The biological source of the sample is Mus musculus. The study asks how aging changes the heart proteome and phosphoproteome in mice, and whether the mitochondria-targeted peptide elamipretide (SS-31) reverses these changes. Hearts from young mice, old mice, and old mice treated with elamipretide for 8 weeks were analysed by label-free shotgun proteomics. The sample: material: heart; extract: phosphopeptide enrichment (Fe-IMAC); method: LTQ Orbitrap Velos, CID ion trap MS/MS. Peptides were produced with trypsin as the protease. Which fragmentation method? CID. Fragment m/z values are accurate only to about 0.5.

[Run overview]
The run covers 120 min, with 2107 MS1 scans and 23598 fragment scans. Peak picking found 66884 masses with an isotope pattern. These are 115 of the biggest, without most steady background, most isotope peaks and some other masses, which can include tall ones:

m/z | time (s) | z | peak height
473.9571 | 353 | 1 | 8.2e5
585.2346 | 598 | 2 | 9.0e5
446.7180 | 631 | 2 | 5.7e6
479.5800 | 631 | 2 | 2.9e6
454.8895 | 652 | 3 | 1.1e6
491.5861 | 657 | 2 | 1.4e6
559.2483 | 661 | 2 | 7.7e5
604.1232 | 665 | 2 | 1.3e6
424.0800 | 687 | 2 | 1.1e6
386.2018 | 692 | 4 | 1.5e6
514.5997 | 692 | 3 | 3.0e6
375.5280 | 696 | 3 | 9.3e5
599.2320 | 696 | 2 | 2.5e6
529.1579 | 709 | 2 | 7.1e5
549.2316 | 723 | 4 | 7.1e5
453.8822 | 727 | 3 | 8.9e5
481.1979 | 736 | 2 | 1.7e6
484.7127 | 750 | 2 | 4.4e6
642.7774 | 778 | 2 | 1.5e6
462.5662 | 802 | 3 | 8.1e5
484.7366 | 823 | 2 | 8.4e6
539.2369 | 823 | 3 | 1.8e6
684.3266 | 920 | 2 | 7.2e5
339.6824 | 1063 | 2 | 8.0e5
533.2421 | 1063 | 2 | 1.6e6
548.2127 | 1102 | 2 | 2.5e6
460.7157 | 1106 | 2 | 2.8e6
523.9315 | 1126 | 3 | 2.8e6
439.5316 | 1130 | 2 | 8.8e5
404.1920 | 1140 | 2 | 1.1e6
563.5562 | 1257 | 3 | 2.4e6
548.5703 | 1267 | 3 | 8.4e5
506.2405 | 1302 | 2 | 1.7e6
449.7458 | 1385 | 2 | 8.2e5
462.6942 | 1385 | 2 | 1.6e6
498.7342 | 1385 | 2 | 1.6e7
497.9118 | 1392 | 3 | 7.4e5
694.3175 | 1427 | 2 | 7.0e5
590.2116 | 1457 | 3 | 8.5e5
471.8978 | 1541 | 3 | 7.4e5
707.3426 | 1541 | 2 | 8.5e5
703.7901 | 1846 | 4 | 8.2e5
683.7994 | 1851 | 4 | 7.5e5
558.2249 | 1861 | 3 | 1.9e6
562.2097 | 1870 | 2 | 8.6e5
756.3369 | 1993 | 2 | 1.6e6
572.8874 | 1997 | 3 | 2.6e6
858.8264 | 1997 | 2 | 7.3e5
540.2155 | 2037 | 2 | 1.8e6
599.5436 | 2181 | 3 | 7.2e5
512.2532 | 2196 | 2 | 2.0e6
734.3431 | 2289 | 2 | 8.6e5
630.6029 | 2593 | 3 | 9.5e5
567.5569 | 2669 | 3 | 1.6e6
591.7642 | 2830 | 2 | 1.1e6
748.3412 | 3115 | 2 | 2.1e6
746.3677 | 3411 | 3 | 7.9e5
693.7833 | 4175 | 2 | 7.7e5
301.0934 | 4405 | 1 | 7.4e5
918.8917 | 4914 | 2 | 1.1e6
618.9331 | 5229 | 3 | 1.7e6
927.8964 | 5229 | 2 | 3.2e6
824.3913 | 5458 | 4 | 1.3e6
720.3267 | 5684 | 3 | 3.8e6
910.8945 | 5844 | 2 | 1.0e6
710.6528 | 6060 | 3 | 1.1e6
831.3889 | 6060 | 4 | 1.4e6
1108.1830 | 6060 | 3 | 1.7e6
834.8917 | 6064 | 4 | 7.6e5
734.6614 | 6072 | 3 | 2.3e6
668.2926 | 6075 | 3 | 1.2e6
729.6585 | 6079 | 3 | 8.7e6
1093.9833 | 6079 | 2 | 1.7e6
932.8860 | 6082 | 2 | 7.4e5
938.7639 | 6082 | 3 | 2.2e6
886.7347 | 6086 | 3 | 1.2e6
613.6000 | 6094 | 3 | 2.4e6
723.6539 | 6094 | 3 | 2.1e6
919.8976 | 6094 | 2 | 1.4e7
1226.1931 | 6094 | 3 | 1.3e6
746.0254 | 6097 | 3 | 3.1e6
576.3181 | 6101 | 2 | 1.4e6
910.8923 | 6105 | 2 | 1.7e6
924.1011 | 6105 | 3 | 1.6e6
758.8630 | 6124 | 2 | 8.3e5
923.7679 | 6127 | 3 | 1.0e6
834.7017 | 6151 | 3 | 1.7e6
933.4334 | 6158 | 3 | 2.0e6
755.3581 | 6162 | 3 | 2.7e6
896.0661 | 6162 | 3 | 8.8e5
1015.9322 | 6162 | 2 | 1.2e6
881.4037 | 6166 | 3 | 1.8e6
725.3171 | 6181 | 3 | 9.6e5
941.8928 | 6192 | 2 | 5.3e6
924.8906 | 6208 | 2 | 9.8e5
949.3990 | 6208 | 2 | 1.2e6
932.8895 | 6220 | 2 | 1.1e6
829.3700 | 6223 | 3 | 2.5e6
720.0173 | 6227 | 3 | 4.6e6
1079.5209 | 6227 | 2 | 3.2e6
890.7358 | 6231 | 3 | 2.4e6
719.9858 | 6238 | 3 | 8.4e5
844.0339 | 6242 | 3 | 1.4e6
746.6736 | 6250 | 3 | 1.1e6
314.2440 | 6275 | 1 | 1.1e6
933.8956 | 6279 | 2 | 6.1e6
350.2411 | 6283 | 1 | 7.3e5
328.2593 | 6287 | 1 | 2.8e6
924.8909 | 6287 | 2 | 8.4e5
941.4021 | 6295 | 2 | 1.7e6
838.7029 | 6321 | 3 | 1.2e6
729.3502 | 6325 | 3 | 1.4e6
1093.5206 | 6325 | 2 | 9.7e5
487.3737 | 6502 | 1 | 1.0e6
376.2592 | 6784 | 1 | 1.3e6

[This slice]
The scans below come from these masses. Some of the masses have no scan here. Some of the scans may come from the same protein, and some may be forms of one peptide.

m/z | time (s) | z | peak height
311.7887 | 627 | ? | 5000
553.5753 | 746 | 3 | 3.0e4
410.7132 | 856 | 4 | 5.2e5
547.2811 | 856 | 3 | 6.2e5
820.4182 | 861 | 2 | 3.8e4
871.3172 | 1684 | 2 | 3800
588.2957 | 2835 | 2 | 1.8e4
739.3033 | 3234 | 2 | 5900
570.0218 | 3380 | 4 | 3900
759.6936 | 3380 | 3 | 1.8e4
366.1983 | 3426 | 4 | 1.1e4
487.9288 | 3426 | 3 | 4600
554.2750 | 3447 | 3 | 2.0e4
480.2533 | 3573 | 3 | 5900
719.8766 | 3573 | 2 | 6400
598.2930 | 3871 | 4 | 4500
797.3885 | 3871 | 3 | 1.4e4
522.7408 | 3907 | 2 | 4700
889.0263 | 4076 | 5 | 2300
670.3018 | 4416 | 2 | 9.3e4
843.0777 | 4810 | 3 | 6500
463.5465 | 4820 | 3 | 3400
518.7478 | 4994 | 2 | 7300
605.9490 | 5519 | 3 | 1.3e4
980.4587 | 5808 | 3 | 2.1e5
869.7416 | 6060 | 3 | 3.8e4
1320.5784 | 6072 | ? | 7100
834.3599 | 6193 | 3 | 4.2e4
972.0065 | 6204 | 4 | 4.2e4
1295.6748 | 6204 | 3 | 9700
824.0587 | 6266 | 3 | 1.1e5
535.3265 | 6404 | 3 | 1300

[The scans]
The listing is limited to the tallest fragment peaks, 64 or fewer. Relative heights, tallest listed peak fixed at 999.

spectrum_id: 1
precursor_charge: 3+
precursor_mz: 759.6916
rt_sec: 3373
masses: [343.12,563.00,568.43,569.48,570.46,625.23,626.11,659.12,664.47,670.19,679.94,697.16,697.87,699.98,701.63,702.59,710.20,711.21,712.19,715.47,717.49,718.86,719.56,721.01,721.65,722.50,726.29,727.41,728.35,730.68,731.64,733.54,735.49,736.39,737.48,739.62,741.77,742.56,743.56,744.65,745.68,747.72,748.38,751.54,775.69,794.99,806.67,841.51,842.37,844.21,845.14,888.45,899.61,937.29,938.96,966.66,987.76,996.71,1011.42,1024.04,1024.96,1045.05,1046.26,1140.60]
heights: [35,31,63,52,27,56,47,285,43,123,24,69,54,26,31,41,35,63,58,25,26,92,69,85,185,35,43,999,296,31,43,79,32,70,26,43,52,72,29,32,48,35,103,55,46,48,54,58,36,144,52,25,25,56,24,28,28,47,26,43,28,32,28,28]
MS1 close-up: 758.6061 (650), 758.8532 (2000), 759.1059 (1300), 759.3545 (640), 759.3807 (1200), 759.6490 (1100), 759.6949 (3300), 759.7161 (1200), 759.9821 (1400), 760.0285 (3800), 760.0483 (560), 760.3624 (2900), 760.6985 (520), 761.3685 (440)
Match: STDTGEHLGLQFQQS[+79.9663]PKPAR (99%)
Source protein: Cysteine and glycine-rich protein 3 (Csrp3, P50462)
Peaks accounted for: 343.12: y(3)+, 568.43: y(5)+, 659.12: y(17)+++, 670.19: y(12)-H3PO4++, 718.86: y(12)++, 727.41: precursor-H3PO4+++, 735.49: y(6)+, 806.67: b(15)-H3PO4++, 841.51: b(8)+, 842.37: b(8)+ iso1, 844.21: y(14)++, 1011.42: b(10)+

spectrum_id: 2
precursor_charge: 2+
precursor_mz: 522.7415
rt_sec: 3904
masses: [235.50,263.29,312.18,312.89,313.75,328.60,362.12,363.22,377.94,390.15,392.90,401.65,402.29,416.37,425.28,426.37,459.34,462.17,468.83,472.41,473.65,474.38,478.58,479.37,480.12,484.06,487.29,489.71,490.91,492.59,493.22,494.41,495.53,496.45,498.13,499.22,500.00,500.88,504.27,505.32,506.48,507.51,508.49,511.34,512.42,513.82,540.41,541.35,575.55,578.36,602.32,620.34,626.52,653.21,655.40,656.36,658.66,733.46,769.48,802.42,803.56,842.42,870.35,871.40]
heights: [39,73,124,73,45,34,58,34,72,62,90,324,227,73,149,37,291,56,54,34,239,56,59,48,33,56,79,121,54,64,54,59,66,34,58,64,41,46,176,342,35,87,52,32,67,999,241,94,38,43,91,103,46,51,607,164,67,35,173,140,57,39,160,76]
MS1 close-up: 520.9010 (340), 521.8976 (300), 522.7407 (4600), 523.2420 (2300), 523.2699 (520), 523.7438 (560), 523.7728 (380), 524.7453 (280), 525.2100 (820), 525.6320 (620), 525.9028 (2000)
Match: [+27.9949]-VDFDDIHR (90%)
Source protein: Troponin T, cardiac muscle (Tnnt2, P50752) (or a close relative)
Peaks accounted for: 312.18: y(2)+, 390.15: b(3)+, 392.90: y(6)-H2O++, 401.65: y(6)++, 425.28: y(3)+, 426.37: y(3)+ iso1, 459.34: y(7)++, 487.29: b(4)-H2O+, 505.32: b(4)+, 506.48: b(4)+ iso1, 513.82: precursor-H2O++, 540.41: y(4)+, 541.35: y(4)+ iso1, 602.32: b(5)-H2O+, 620.34: b(5)+, 655.40: y(5)+, 656.36: y(5)+ iso1, 733.46: b(6)+, 802.42: y(6)+, 803.56: y(6)+ iso1, 870.35: b(7)+, 871.40: b(7)+ iso1

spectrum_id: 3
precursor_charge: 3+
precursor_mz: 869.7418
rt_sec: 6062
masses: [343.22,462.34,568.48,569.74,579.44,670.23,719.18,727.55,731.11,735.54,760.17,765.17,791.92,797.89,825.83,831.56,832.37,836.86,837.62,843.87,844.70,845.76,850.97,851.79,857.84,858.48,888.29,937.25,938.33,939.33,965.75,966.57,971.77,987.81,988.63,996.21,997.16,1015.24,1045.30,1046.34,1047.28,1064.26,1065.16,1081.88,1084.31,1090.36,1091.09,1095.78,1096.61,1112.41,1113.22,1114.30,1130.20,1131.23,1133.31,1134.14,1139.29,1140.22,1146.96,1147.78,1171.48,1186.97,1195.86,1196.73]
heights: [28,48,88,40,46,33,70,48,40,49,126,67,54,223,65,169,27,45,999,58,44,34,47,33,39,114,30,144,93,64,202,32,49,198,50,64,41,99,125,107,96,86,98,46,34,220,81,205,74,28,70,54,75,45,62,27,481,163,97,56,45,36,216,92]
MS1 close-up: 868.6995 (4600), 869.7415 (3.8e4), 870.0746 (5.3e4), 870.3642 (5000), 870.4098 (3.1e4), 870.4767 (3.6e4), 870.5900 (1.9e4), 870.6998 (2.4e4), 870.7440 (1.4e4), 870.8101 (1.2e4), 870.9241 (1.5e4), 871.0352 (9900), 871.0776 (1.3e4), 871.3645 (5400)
Against scan 1, the neutral mass is about 330.15 Da heavier. Shared peaks include scan 1's y(3)+, y(5)+ and y(14)++. Moved by the same mass: scan 1's b(8)+ to 1171.48 (b(11)+ here).
Match: GC[+57.0215]LSTDTGEHLGLQFQQS[+79.9663]PKPAR (99%)
Source protein: Cysteine and glycine-rich protein 3 (Csrp3, P50462)
Peaks accounted for: 343.22: y(3)+, 568.48: y(5)+, 843.87: y(14)++, 937.25: y(16)++ or b(17)++, 971.77: b(18)-H3PO4++, 987.81: y(17)++, 996.21: y(18)-H3PO4++, 1045.30: y(18)++, 1084.31: b(20)-H3PO4++, 1090.36: y(20)-H3PO4++, 1095.78: y(19)++, 1139.29: y(20)++, 1146.96: y(21)-H3PO4++, 1171.48: b(11)+, 1195.86: y(21)++

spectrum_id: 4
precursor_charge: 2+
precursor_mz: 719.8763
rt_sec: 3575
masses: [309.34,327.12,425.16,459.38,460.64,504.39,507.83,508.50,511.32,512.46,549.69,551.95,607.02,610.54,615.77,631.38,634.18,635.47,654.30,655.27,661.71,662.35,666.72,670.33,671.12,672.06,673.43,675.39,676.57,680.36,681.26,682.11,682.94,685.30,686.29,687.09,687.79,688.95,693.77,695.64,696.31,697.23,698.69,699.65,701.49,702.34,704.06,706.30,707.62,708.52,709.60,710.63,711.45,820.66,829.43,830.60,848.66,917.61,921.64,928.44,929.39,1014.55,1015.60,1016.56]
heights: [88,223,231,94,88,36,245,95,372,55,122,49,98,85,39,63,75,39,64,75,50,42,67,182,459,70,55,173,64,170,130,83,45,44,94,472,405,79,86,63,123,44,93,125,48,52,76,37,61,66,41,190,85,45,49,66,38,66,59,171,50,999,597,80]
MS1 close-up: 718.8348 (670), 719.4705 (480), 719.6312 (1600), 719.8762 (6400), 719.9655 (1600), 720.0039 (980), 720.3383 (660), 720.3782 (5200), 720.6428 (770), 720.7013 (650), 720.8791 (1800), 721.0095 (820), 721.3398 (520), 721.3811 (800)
Match: KDT[+79.9663]PPPLVPPAAR (95%)
Source protein: Methylosome protein WDR77 (Wdr77, Q99J09)
Peaks accounted for: 327.12: b(3)-H3PO4+, 425.16: b(3)+, 459.38: y(9)++, 507.83: y(10)++, 511.32: y(5)+, 512.46: y(5)+ iso1, 607.02: y(12)-H3PO4++, 610.54: y(6)+, 671.12: precursor-H3PO4++, 829.43: b(7)+, 830.60: b(8)-H3PO4+, 917.61: y(9)+, 928.44: b(8)+, 929.39: b(8)+ iso1, 1014.55: y(10)+, 1015.60: y(10)+ iso1

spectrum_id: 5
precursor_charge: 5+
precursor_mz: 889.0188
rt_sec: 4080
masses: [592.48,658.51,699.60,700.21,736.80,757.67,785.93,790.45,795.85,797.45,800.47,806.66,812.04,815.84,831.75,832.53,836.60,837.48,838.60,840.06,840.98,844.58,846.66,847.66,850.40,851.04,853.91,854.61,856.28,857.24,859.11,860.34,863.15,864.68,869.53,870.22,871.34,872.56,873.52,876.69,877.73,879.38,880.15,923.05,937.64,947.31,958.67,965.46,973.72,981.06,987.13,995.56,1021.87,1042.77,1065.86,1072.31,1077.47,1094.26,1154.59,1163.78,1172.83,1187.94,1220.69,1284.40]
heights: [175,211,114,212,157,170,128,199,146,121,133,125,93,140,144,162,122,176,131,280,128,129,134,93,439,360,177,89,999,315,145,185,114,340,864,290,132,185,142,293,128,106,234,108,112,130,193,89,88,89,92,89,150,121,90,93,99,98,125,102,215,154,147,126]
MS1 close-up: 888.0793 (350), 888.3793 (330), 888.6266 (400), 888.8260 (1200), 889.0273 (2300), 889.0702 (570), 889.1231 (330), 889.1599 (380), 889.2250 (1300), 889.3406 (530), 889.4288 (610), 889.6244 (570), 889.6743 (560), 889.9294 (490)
Match: unidentified

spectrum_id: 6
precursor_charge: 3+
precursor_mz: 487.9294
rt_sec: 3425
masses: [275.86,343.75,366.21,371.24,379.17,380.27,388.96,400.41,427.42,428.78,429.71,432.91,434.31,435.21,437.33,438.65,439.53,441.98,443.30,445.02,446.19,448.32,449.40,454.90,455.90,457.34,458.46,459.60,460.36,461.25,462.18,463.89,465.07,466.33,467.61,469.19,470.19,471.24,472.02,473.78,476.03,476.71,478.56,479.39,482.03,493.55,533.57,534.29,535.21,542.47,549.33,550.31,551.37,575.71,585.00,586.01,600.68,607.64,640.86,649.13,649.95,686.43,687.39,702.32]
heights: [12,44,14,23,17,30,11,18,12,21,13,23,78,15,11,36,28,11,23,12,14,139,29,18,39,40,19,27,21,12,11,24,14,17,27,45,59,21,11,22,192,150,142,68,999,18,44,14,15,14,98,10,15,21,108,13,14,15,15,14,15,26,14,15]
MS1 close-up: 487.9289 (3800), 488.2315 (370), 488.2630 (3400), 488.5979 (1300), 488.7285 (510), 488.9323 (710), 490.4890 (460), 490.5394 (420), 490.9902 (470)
Match: [+27.9949]-HKTGPNLHGLFGR (85%)
Source protein: Cytochrome c, somatic (Cycs, P62897)
Peaks accounted for: 343.75: y(6)++, 434.31: b(4)-H2O+, 435.21: b(4)-H2O+ iso1, 448.32: b(8)-H2O++ or y(8)-H2O++, 476.71: b(9)-H2O++, 482.03: precursor-H2O+++, 549.33: y(5)+ or b(5)+, 585.00: y(11)++, 686.43: y(6)+, 687.39: y(6)+ iso1

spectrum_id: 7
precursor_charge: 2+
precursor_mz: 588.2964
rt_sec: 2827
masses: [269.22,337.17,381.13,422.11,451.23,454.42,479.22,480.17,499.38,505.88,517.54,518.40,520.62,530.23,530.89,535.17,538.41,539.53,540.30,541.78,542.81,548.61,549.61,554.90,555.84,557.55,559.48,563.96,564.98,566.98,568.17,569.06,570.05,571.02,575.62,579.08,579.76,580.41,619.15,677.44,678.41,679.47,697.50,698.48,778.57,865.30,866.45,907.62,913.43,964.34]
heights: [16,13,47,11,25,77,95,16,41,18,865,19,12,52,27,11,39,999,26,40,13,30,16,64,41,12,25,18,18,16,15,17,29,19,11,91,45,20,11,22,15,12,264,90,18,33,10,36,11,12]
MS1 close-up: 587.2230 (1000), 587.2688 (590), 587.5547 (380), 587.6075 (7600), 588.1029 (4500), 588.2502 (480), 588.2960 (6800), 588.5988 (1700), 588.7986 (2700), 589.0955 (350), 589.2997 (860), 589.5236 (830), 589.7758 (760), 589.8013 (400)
Match: TS[+79.9663]PLPTPVQR (70%); or T[+79.9663]SPLPTPVQR (10%)
Source protein: Cardiac-enriched FHL2-interacting protein (CEFIP, D3Z1D3), if the peptide is right
Peaks accounted for under the best match: 451.23: a(4)+, 454.42: y(8)++, 479.22: b(4)+, 480.17: b(4)+ iso1, 499.38: y(4)+, 539.53: precursor-H3PO4++, 579.08: precursor-H2O++, 677.44: b(6)+, 697.50: y(6)+, 698.48: y(6)+ iso1, 907.62: y(8)+

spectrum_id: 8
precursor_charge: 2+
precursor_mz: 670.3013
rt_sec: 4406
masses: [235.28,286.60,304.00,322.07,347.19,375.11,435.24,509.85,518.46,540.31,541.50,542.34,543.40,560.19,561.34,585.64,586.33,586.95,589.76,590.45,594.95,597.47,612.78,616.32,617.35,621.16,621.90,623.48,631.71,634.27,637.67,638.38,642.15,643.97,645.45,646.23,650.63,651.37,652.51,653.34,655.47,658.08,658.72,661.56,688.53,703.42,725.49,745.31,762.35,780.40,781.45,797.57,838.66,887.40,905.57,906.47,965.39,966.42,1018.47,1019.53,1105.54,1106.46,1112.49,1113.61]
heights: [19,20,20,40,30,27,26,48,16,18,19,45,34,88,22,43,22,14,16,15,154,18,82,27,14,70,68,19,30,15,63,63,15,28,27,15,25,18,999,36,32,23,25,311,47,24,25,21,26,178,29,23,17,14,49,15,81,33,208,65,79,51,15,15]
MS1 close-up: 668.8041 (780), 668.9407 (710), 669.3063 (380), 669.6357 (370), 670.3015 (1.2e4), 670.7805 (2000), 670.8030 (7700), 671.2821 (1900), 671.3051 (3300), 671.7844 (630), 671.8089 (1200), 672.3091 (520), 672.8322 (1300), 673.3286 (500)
Match: GIGFGQGAGC[+57.0215]LSTD (99%)
Source protein: Cysteine and glycine-rich protein 3 (Csrp3, P50462)
Peaks accounted for: 322.07: y(3)+, 347.19: a(4)+, 375.11: b(4)+, 435.24: y(4)+, 542.34: b(6)-H2O+, 560.19: b(6)+, 561.34: b(6)+ iso1, 594.95: y(5)+, 652.51: y(6)+, 653.34: y(6)+ iso1, 661.56: precursor-H2O++, 688.53: b(8)+, 745.31: b(9)+, 762.35: y(8)-H2O+, 780.40: y(8)+, 781.45: y(8)+ iso1, 905.57: b(10)+, 906.47: b(10)+ iso1, 965.39: y(10)+, 966.42: y(10)+ iso1, 1018.47: b(11)+, 1019.53: b(11)+ iso1, 1105.54: b(12)+, 1106.46: b(12)+ iso1

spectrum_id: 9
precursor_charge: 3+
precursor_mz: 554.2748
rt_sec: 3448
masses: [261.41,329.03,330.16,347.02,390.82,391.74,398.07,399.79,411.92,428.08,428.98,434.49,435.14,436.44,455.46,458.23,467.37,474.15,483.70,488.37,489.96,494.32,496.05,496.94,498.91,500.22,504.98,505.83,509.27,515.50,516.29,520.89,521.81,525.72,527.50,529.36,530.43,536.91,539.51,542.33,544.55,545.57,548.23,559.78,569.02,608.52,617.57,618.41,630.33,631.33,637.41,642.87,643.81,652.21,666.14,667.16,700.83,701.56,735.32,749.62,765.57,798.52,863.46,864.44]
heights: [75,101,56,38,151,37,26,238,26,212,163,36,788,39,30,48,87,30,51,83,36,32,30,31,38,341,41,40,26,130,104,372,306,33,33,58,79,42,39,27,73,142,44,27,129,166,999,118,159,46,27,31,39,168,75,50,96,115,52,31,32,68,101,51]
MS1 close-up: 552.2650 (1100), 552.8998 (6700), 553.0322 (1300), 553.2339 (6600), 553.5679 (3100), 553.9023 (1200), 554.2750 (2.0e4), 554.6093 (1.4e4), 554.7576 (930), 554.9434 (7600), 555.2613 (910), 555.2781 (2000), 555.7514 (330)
Match: YPS[+79.9663]PPLKPATAEPGR (99%)
Source protein: Cardiac-enriched FHL2-interacting protein (CEFIP, D3Z1D3)
Peaks accounted for: 329.03: y(3)+, 390.82: y(8)-H2O++, 399.79: y(8)++, 428.08: b(3)+, 435.14: y(13)-H3PO4+++, 458.23: y(4)+, 467.37: b(9)-H3PO4++, 500.22: y(14)+++, 529.36: y(5)+, 569.02: y(11)++, 608.52: y(12)-H2O++, 617.57: y(12)++, 630.33: y(6)+, 631.33: y(6)+ iso1, 637.41: b(6)-H3PO4+, 652.21: y(13)-H3PO4++, 700.83: y(13)++, 735.32: b(6)+, 798.52: y(8)+, 863.46: b(7)+, 864.44: b(7)+ iso1

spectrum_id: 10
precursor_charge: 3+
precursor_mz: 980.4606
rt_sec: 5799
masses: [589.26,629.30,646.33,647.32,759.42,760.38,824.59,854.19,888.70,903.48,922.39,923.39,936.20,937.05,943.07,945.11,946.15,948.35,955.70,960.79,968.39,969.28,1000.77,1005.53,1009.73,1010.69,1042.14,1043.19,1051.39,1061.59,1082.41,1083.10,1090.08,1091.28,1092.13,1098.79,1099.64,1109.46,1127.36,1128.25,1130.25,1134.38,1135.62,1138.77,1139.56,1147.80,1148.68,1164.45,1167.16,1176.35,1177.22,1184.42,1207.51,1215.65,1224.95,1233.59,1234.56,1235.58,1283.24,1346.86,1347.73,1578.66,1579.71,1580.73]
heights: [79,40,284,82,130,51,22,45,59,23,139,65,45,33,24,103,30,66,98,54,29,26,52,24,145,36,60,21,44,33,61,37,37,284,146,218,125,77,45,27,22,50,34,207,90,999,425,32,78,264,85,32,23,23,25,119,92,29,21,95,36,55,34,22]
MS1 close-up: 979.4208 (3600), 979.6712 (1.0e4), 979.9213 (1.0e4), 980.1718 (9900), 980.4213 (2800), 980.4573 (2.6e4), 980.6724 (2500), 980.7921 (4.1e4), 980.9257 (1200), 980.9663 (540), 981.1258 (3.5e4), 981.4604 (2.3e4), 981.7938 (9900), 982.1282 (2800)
Match: RT[+79.9663]PSLLEQEVKPSTELEYLGPDEND (60%); or RTPS[+79.9663]LLEQEVKPSTELEYLGPDEND (40%)
Source protein: Solute carrier family 2, facilitated glucose transporter member 4 (Slc2a4, P14142)
Peaks accounted for under the best match: 589.26: y(5)+, 646.33: y(6)+, 647.32: y(6)+ iso1, 759.42: y(7)+, 760.38: y(7)+ iso1, 888.70: b(15)++, 922.39: y(8)+, 923.39: y(8)+ iso1, 945.11: b(16)++, 960.79: b(17)-H3PO4++, 1005.53: b(8)+, 1009.73: b(17)++, 1042.14: b(18)-H3PO4++, 1051.39: y(9)+, 1091.28: b(18)++, 1098.79: b(19)-H3PO4++, 1127.36: b(20)-H3PO4++, 1138.77: b(19)-H2O++, 1147.80: b(19)++, 1164.45: y(10)+, 1167.16: b(20)-H2O++, 1176.35: b(20)++, 1233.59: b(10)+, 1234.56: b(10)+ iso1, 1346.86: b(23)++, 1578.66: y(14)+, 1579.71: y(14)+ iso1

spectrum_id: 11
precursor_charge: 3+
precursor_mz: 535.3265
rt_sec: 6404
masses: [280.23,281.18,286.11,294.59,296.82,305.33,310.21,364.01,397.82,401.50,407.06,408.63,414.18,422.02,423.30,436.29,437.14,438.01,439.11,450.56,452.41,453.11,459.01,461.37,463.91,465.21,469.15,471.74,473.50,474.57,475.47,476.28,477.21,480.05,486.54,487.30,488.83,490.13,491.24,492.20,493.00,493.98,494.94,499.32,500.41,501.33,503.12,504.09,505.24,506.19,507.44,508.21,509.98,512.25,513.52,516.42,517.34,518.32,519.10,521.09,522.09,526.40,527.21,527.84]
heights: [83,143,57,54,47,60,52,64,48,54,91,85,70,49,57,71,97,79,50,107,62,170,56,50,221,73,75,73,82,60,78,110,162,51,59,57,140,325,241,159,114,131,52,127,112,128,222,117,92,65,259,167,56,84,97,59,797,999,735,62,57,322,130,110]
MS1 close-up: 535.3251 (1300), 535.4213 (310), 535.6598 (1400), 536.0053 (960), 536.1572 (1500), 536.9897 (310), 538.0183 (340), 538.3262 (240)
Match: no reliable match

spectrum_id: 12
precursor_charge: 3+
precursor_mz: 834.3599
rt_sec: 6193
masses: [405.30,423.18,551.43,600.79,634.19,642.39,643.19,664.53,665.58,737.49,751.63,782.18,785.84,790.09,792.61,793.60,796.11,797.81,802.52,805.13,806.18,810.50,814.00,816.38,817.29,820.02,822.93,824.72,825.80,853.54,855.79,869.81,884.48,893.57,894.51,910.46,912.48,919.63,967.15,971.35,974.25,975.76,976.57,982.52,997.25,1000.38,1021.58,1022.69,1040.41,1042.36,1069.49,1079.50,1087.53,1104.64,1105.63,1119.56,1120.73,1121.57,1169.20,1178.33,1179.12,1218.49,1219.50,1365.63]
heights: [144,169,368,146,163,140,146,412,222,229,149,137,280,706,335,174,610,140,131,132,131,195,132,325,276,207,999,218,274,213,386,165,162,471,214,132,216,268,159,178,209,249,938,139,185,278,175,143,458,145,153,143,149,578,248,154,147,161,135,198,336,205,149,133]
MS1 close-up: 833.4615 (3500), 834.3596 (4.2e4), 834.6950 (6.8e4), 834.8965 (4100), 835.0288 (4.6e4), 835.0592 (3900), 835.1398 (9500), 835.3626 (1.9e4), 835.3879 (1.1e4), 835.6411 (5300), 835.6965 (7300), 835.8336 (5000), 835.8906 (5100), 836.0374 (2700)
Match: AGAEGS[+79.9663]SNVFSMFDQTQIQEFK (55%); or AGAEGSS[+79.9663]NVFSMFDQTQIQEFK (45%)
Source protein: Myosin regulatory light chain 11 (Myl11, P97457)
Peaks accounted for under the best match: 405.30: y(3)-H2O+, 551.43: y(4)+, 664.53: y(5)+, 665.58: y(5)+ iso1, 751.63: y(12)++, 792.61: y(6)+, 793.60: y(6)+ iso1, 796.11: b(15)-H2O++, 805.13: b(15)++, 853.54: b(9)+, 855.79: b(16)++, 893.57: y(7)+, 894.51: y(7)+ iso1, 910.46: b(17)-H2O++, 919.63: b(17)++, 982.52: b(10)-H2O+, 1021.58: y(8)+, 1022.69: y(8)+ iso1, 1040.41: b(19)++, 1069.49: b(11)-H2O+, 1087.53: b(11)+, 1104.64: b(20)++, 1169.20: b(21)-H2O++, 1178.33: b(21)++ or y(20)-H2O++, 1218.49: b(12)+, 1219.50: b(12)+ iso1, 1365.63: b(13)+

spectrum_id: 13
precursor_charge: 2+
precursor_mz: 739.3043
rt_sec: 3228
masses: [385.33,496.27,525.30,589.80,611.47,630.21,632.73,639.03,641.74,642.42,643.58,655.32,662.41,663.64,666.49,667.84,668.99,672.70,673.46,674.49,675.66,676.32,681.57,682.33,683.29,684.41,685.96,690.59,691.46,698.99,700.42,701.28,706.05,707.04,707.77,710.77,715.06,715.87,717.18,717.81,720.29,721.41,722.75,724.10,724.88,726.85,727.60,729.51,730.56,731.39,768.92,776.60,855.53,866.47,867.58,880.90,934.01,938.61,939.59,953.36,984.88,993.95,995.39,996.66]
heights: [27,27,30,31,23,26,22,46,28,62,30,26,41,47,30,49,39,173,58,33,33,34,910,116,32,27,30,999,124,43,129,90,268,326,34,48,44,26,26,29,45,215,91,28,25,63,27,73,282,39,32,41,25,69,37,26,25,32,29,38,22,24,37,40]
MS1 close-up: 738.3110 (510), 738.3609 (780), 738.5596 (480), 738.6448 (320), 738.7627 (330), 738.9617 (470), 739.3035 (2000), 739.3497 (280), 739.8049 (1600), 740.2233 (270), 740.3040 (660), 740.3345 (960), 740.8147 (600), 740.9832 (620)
Match: not identified

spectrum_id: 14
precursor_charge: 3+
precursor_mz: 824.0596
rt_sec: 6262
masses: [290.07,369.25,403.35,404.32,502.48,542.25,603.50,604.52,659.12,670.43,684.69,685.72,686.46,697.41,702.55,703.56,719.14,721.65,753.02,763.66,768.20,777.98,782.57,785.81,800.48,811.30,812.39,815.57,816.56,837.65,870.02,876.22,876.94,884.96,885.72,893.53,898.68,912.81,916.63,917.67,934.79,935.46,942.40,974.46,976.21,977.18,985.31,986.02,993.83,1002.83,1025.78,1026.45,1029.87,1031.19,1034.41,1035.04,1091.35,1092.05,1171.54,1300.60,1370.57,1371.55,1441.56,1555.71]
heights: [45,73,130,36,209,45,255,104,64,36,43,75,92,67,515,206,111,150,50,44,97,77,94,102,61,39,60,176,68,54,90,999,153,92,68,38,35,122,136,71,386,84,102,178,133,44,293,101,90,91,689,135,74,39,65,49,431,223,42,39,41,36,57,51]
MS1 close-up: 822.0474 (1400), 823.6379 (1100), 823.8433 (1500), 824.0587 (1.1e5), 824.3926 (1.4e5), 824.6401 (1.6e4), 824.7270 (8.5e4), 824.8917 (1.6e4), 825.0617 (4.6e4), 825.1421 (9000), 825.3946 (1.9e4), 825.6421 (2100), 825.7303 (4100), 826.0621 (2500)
Match: LSSVT[+79.9663]EDEDQDAALTIVTVLDR (35%); or LS[+79.9663]SVTEDEDQDAALTIVTVLDR (35%); or LSS[+79.9663]VTEDEDQDAALTIVTVLDR (25%)
Source protein: Caveolae-associated protein 4 (Cavin4, A2AMM0)
Peaks accounted for under the best match: 369.25: b(4)-H2O+, 403.35: y(3)+, 404.32: y(3)+ iso1, 502.48: y(4)+, 603.50: y(5)+, 604.52: y(5)+ iso1, 697.41: b(6)+, 702.55: y(6)+, 703.56: y(6)+ iso1, 721.65: b(13)++, 777.98: b(14)++, 812.39: b(7)+, 815.57: y(7)+, 816.56: y(7)+ iso1, 876.22: b(16)-H2O++, 884.96: b(16)++, 898.68: y(8)-H2O+, 916.63: y(8)+, 917.67: y(8)+ iso1, 934.79: b(17)++, 976.21: b(18)-H2O++, 985.31: b(18)++, 993.83: y(18)-H3PO4++, 1025.78: b(19)-H2O++, 1029.87: y(9)+, 1091.35: b(20)++, 1092.05: y(19)++, 1370.57: b(12)+, 1371.55: b(12)+ iso1, 1441.56: b(13)+

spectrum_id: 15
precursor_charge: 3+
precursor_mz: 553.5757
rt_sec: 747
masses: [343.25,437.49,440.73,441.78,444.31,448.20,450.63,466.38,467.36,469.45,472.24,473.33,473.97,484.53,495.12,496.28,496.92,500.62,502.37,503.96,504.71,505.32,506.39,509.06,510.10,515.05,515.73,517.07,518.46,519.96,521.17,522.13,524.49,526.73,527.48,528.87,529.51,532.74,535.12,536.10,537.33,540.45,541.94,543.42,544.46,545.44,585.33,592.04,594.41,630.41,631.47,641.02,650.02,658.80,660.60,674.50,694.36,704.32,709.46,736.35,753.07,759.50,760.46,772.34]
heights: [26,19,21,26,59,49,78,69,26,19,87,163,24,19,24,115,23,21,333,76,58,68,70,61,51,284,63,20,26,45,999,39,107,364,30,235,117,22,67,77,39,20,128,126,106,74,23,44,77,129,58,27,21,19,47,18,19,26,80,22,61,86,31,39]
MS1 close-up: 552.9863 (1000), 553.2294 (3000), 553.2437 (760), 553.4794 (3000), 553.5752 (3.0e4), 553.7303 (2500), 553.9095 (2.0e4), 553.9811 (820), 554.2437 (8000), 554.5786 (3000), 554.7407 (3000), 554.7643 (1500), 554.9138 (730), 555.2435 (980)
Match: GPSHS[+79.9663]PEKESAEAPR (95%)
Source protein: Cardiac-enriched FHL2-interacting protein (CEFIP, D3Z1D3)
Peaks accounted for: 343.25: y(3)+, 466.38: b(9)-H3PO4++, 472.24: y(4)+, 473.33: y(12)+++, 502.37: y(13)+++ or y(14)-H3PO4+++, 521.17: precursor-H3PO4+++, 543.42: y(5)+, 630.41: y(6)+, 631.47: y(6)+ iso1, 674.50: b(7)-H3PO4+, 709.46: y(12)++, 759.50: y(7)+, 760.46: y(7)+ iso1, 772.34: b(7)+

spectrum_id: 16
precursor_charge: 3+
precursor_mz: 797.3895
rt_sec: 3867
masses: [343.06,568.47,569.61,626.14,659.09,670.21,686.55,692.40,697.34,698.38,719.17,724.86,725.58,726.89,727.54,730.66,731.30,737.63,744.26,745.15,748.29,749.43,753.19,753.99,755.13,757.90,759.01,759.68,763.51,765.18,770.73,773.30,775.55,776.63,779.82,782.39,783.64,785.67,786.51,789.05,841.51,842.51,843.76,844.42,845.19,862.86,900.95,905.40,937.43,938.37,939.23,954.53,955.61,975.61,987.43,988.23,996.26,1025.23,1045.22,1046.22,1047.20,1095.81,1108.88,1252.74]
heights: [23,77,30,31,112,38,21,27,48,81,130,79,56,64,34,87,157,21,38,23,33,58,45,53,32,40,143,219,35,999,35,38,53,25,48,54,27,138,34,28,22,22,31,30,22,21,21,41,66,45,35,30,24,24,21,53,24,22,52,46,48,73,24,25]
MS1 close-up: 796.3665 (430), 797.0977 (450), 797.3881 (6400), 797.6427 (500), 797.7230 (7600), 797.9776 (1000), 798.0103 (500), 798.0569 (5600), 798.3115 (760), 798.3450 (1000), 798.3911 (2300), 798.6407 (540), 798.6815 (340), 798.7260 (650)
Compared with scan 1, this peptide measures about 113.09 Da heavier. Recurring here: scan 1's y(3)+, y(5)+, y(12)++ and y(17)+++. Shifted by that mass: that scan's b(8)+ to 954.53 (b(9)+ here).
Match: LSTDTGEHLGLQFQQS[+79.9663]PKPAR (99%)
Source protein: Cysteine and glycine-rich protein 3 (Csrp3, P50462)
Peaks accounted for: 343.06: y(3)+, 568.47: y(5)+, 569.61: y(5)+ iso1, 659.09: y(17)+++, 698.38: y(19)-H3PO4+++, 719.17: y(12)++, 730.66: y(19)+++, 759.68: y(20)+++, 765.18: precursor-H3PO4+++, 775.55: y(13)++, 841.51: b(8)+, 862.86: b(16)-H3PO4++, 954.53: b(9)+, 975.61: b(18)-H3PO4++, 1045.22: y(18)++, 1252.74: b(12)+

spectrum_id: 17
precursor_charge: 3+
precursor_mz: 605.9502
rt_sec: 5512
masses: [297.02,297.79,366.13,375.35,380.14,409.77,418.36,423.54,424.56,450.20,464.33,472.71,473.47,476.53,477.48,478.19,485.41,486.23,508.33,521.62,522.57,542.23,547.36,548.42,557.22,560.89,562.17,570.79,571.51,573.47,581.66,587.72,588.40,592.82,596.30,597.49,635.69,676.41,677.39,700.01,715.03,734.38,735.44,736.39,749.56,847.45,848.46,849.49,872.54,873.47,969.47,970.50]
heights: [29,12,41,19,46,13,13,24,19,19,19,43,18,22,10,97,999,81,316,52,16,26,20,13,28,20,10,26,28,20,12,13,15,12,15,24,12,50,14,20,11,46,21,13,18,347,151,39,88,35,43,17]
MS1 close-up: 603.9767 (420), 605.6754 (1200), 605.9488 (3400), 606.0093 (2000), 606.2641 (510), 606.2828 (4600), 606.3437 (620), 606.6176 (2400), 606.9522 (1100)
Match: KGS[+79.9663]FSFLPPVEEENR (55%); or KGSFS[+79.9663]FLPPVEEENR (40%)
Source protein: Cardiac-enriched FHL2-interacting protein (CEFIP, D3Z1D3)
Peaks accounted for under the best match: 485.41: y(8)++, 547.36: y(4)+, 570.79: b(10)++, 676.41: y(5)+, 677.39: y(5)+ iso1, 734.38: b(6)+, 735.44: b(6)+ iso1, 847.45: b(7)+, 848.46: b(7)+ iso1, 872.54: y(7)+, 873.47: y(7)+ iso1, 969.47: y(8)+, 970.50: y(8)+ iso1

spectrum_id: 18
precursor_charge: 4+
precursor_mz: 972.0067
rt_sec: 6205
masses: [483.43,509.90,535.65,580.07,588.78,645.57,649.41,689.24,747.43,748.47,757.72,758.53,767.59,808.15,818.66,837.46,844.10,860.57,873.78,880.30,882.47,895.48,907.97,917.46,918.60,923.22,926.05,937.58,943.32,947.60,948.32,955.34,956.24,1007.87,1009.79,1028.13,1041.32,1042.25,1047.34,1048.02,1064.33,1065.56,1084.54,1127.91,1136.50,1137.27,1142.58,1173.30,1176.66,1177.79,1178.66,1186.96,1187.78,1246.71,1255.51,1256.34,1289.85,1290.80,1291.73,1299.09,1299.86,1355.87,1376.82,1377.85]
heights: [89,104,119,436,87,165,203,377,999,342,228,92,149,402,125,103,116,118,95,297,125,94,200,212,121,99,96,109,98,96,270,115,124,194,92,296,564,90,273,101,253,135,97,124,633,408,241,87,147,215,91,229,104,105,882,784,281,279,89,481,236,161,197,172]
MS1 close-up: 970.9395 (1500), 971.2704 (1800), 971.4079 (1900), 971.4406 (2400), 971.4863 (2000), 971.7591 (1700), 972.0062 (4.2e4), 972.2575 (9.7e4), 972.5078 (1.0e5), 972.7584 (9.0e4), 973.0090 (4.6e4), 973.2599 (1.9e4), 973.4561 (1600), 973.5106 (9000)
Match: LPPGVDPAAVTSALSPEGVLSIQATPASAQAQLPS[+79.9663]PPAAK (90%)
Source protein: Heat shock protein beta-6 (Hspb6, Q5EBG6)
Peaks accounted for: 483.43: y(5)+, 649.41: y(7)-H3PO4+, 747.43: y(7)+ or b(8)+, 808.15: y(16)++, 818.66: b(9)+, 860.57: y(8)+, 917.46: b(10)+, 918.60: b(10)+ iso1, 947.60: precursor-H3PO4++++, 1007.87: y(20)++, 1064.33: y(21)++, 1136.50: b(24)++, 1176.66: b(13)+, 1177.79: b(25)-H2O++, 1186.96: b(25)++, 1255.51: y(25)++, 1289.85: b(14)+, 1290.80: b(14)+ iso1, 1299.09: y(26)++, 1376.82: b(15)+, 1377.85: b(15)+ iso1

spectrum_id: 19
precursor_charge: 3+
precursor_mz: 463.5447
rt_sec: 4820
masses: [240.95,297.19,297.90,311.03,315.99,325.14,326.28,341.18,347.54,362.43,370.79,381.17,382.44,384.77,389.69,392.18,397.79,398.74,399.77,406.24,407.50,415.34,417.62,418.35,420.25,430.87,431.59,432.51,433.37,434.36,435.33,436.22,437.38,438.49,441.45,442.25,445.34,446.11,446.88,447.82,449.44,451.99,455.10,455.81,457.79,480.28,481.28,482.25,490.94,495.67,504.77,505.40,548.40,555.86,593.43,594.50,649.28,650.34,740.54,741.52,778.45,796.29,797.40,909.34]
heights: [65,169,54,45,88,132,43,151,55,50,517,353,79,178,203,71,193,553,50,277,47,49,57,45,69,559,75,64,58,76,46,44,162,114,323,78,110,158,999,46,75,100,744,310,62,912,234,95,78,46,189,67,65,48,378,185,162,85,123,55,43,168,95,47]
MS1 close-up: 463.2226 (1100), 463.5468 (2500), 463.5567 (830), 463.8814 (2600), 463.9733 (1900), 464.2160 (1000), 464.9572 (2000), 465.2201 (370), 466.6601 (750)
Match: T[+79.9663]HSDQFLVSFK (70%); or THS[+79.9663]DQFLVSFK (25%)
Source protein: ATP synthase F(1) complex subunit gamma, mitochondrial (Atp5f1c, Q91VR2)
Peaks accounted for under the best match: 297.19: y(5)++, 325.14: b(5)++, 370.79: y(6)++, 381.17: y(3)+, 389.69: b(6)-H2O++, 398.74: b(6)++, 406.24: b(3)+ or b(7)-H3PO4++, 430.87: precursor-H3PO4+++, 455.10: b(7)++, 480.28: y(4)+, 481.28: y(4)+ iso1, 504.77: b(8)++, 548.40: b(9)++, 593.43: y(5)+, 594.50: y(5)+ iso1, 649.28: b(5)+, 650.34: b(5)+ iso1, 740.54: y(6)+, 741.52: y(6)+ iso1, 796.29: b(6)+, 797.40: b(6)+ iso1, 909.34: b(7)+

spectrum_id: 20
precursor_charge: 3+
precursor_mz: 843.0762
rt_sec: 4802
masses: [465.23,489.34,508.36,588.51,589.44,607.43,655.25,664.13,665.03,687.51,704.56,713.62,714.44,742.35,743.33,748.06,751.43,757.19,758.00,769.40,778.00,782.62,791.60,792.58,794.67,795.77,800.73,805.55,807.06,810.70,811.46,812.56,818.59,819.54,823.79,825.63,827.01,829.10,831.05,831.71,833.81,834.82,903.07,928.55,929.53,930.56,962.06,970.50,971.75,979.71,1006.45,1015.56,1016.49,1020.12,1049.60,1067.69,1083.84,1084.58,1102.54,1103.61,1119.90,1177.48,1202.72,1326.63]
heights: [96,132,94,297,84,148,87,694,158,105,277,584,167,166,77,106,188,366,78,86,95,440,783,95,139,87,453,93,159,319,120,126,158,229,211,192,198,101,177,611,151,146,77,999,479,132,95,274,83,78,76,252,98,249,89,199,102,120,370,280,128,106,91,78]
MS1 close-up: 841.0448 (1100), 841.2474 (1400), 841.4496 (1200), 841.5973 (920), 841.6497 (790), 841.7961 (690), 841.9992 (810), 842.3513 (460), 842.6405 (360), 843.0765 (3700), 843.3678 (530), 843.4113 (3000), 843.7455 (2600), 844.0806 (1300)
Match: RGT[+79.9663]PPETPPEALVSSPGSVVQADR (50%); or RGTPPET[+79.9663]PPEALVSSPGSVVQADR (50%)
Source protein: AP-4 complex accessory subunit RUSC1 (Rusc1, Q8BG26)
Peaks accounted for under the best match: 489.34: y(4)+, 508.36: y(10)++, 588.51: y(5)+, 607.43: b(11)++, 664.13: b(12)++, 687.51: y(6)+, 704.56: b(13)-H2O++, 713.62: b(13)++, 748.06: b(14)-H2O++, 751.43: b(15)-H3PO4++, 757.19: b(14)++, 791.60: b(15)-H2O++, 800.73: b(15)++, 810.70: precursor-H3PO4+++, 818.59: b(8)-H3PO4+, 819.54: b(7)+, 831.71: y(8)+, 928.55: y(9)+, 929.53: y(9)+ iso1, 1015.56: y(10)+, 1016.49: y(10)+ iso1, 1020.12: b(20)++, 1102.54: y(11)+, 1103.61: y(11)+ iso1, 1119.90: b(22)++, 1326.63: b(12)+

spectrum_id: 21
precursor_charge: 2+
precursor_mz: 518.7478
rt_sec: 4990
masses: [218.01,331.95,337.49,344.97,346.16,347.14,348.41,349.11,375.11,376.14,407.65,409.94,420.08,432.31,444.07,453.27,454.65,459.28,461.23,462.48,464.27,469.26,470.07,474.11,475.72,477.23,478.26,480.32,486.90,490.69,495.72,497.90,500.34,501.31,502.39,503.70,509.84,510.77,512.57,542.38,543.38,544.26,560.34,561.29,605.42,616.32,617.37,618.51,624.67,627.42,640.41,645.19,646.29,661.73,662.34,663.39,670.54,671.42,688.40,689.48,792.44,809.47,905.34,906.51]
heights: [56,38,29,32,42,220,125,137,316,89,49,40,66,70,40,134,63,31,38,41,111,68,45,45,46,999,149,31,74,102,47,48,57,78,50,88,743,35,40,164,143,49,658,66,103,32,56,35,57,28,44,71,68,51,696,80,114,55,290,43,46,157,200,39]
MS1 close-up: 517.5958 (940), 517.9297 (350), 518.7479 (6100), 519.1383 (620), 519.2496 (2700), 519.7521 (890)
Against scan 8, this peptide measures about 303.11 Da lighter. The peaks in common include that scan's b(4)+, b(6)+, b(8)+ and b(10)+. Moved by the same mass: scan 8's y(6)+ to 349.11 (y(3)+ here), y(8)+ to 477.23 (y(5)+ here), y(10)+ to 662.34 (y(7)+ here).
Match: GIGFGQGAGC[+57.0215]L (99%)
Source protein: Cysteine and glycine-rich protein 3 (Csrp3, P50462)
Peaks accounted for: 347.14: a(4)+, 349.11: y(3)+, 375.11: b(4)+, 376.14: b(4)+ iso1, 432.31: b(5)+, 477.23: y(5)+, 478.26: y(5)+ iso1, 509.84: precursor-H2O++, 542.38: b(6)-H2O+, 560.34: b(6)+, 561.29: b(6)+ iso1, 605.42: y(6)+, 617.37: b(7)+, 662.34: y(7)+, 663.39: y(7)+ iso1, 670.54: b(8)-H2O+, 688.40: b(8)+, 689.48: b(8)+ iso1, 792.44: y(8)-NH3+, 809.47: y(8)+, 905.34: b(10)+, 906.51: b(10)+ iso1

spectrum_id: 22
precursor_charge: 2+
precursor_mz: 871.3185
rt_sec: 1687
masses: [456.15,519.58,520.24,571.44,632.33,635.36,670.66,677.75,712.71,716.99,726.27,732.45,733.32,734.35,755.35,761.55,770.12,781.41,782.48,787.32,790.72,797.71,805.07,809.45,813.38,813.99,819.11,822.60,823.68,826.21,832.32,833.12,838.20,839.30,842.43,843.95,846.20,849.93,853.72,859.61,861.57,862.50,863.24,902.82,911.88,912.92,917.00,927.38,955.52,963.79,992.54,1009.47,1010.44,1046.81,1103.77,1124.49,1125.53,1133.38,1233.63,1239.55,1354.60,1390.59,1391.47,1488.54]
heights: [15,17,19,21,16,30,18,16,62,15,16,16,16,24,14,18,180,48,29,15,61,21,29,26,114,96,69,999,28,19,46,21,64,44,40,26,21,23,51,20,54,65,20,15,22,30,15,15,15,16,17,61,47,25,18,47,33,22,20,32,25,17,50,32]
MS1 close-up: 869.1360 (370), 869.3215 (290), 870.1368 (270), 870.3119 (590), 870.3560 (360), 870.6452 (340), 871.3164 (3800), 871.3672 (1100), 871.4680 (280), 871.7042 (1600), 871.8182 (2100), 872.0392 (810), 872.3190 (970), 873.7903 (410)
Match: no peptide assigned

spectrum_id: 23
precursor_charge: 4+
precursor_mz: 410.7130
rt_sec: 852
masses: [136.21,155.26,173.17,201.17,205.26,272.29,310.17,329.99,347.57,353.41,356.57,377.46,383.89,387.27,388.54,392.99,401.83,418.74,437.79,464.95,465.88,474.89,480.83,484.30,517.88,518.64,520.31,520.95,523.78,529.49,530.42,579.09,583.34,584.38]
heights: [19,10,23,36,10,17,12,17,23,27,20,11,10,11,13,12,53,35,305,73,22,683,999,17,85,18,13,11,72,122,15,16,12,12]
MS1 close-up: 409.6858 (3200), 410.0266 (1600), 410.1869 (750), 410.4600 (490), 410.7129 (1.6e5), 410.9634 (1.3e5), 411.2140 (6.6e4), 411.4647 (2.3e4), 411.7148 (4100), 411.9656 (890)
Match: AEEGPVEDTKPKPSR (99%)
Source protein: Troponin T, cardiac muscle (Tnnt2, P50752)
Peaks accounted for: 173.17: a(2)+, 201.17: b(2)+, 353.41: y(9)+++, 418.74: y(11)+++, 437.79: y(12)+++, 474.89: y(13)-H2O+++, 480.83: y(13)+++, 517.88: y(14)-H2O+++, 523.78: y(14)+++, 529.49: y(9)++

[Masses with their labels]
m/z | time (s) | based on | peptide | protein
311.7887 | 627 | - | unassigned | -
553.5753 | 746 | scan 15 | GPSHS[+79.9663]PEKESAEAPR | CEFIP
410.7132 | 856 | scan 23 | AEEGPVEDTKPKPSR | Tnnt2
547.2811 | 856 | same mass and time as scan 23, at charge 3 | AEEGPVEDTKPKPSR | Tnnt2
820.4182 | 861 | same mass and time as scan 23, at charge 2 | AEEGPVEDTKPKPSR | Tnnt2
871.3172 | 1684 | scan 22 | unassigned | -
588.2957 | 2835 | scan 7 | TS[+79.9663]PLPTPVQR (uncertain) | CEFIP, if the peptide is right
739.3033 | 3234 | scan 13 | unassigned | -
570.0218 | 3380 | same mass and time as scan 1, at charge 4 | STDTGEHLGLQFQQS[+79.9663]PKPAR | Csrp3
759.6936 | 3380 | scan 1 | STDTGEHLGLQFQQS[+79.9663]PKPAR | Csrp3
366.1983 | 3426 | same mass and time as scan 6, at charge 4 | [+27.9949]-HKTGPNLHGLFGR | Cycs
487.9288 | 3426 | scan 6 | [+27.9949]-HKTGPNLHGLFGR | Cycs
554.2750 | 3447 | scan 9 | YPS[+79.9663]PPLKPATAEPGR | CEFIP
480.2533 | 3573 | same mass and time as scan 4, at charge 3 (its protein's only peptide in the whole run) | KDT[+79.9663]PPPLVPPAAR | Wdr77 (rests on one peptide)
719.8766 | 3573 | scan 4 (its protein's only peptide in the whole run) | KDT[+79.9663]PPPLVPPAAR | Wdr77 (rests on one peptide)
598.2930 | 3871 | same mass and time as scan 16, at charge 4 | LSTDTGEHLGLQFQQS[+79.9663]PKPAR | Csrp3
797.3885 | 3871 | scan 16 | LSTDTGEHLGLQFQQS[+79.9663]PKPAR | Csrp3
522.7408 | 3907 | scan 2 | [+27.9949]-VDFDDIHR | Tnnt2 (or a close relative)
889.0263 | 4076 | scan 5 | unassigned | -
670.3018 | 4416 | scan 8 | GIGFGQGAGC[+57.0215]LSTD | Csrp3
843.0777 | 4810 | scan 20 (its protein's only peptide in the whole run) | RGT[+79.9663]PPETPPEALVSSPGSVVQADR (site uncertain) | Rusc1 (rests on one peptide)
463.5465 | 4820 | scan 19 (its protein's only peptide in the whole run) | T[+79.9663]HSDQFLVSFK (site uncertain) | Atp5f1c (rests on one peptide)
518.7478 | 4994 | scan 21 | GIGFGQGAGC[+57.0215]L | Csrp3
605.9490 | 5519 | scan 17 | KGS[+79.9663]FSFLPPVEEENR (site uncertain) | CEFIP
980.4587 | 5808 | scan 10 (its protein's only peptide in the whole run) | RT[+79.9663]PSLLEQEVKPSTELEYLGPDEND (site uncertain) | Slc2a4 (rests on one peptide)
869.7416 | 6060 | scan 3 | GC[+57.0215]LSTDTGEHLGLQFQQS[+79.9663]PKPAR | Csrp3
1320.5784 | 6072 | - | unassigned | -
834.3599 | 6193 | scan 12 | AGAEGS[+79.9663]SNVFSMFDQTQIQEFK (site uncertain) | Myl11
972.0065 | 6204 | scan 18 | LPPGVDPAAVTSALSPEGVLSIQATPASAQAQLPS[+79.9663]PPAAK | Hspb6
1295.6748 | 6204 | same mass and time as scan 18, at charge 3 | LPPGVDPAAVTSALSPEGVLSIQATPASAQAQLPS[+79.9663]PPAAK | Hspb6
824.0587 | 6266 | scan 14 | LSSVT[+79.9663]EDEDQDAALTIVTVLDR (site uncertain) | Cavin4
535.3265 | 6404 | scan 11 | unassigned | -

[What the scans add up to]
- Scans 1, 3, 8, 16 and 21: 5 peptides of Cysteine and glycine-rich protein 3 (Csrp3, P50462). These scans cover residues 70-100 of its 194 residues.
- Scans 2 and 23: 2 peptides of Troponin T, cardiac muscle (Tnnt2, P50752). These scans cover residues 67-81 and 98-105 of its 301 residues. 1 of the peptides could also come from a close relative.
- Scans 9, 15 and 17: 3 peptides of Cardiac-enriched FHL2-interacting protein (CEFIP, D3Z1D3). These scans cover residues 250-264, 952-966 and 1380-1394 of its 1412 residues. Scan 7 may belong here too.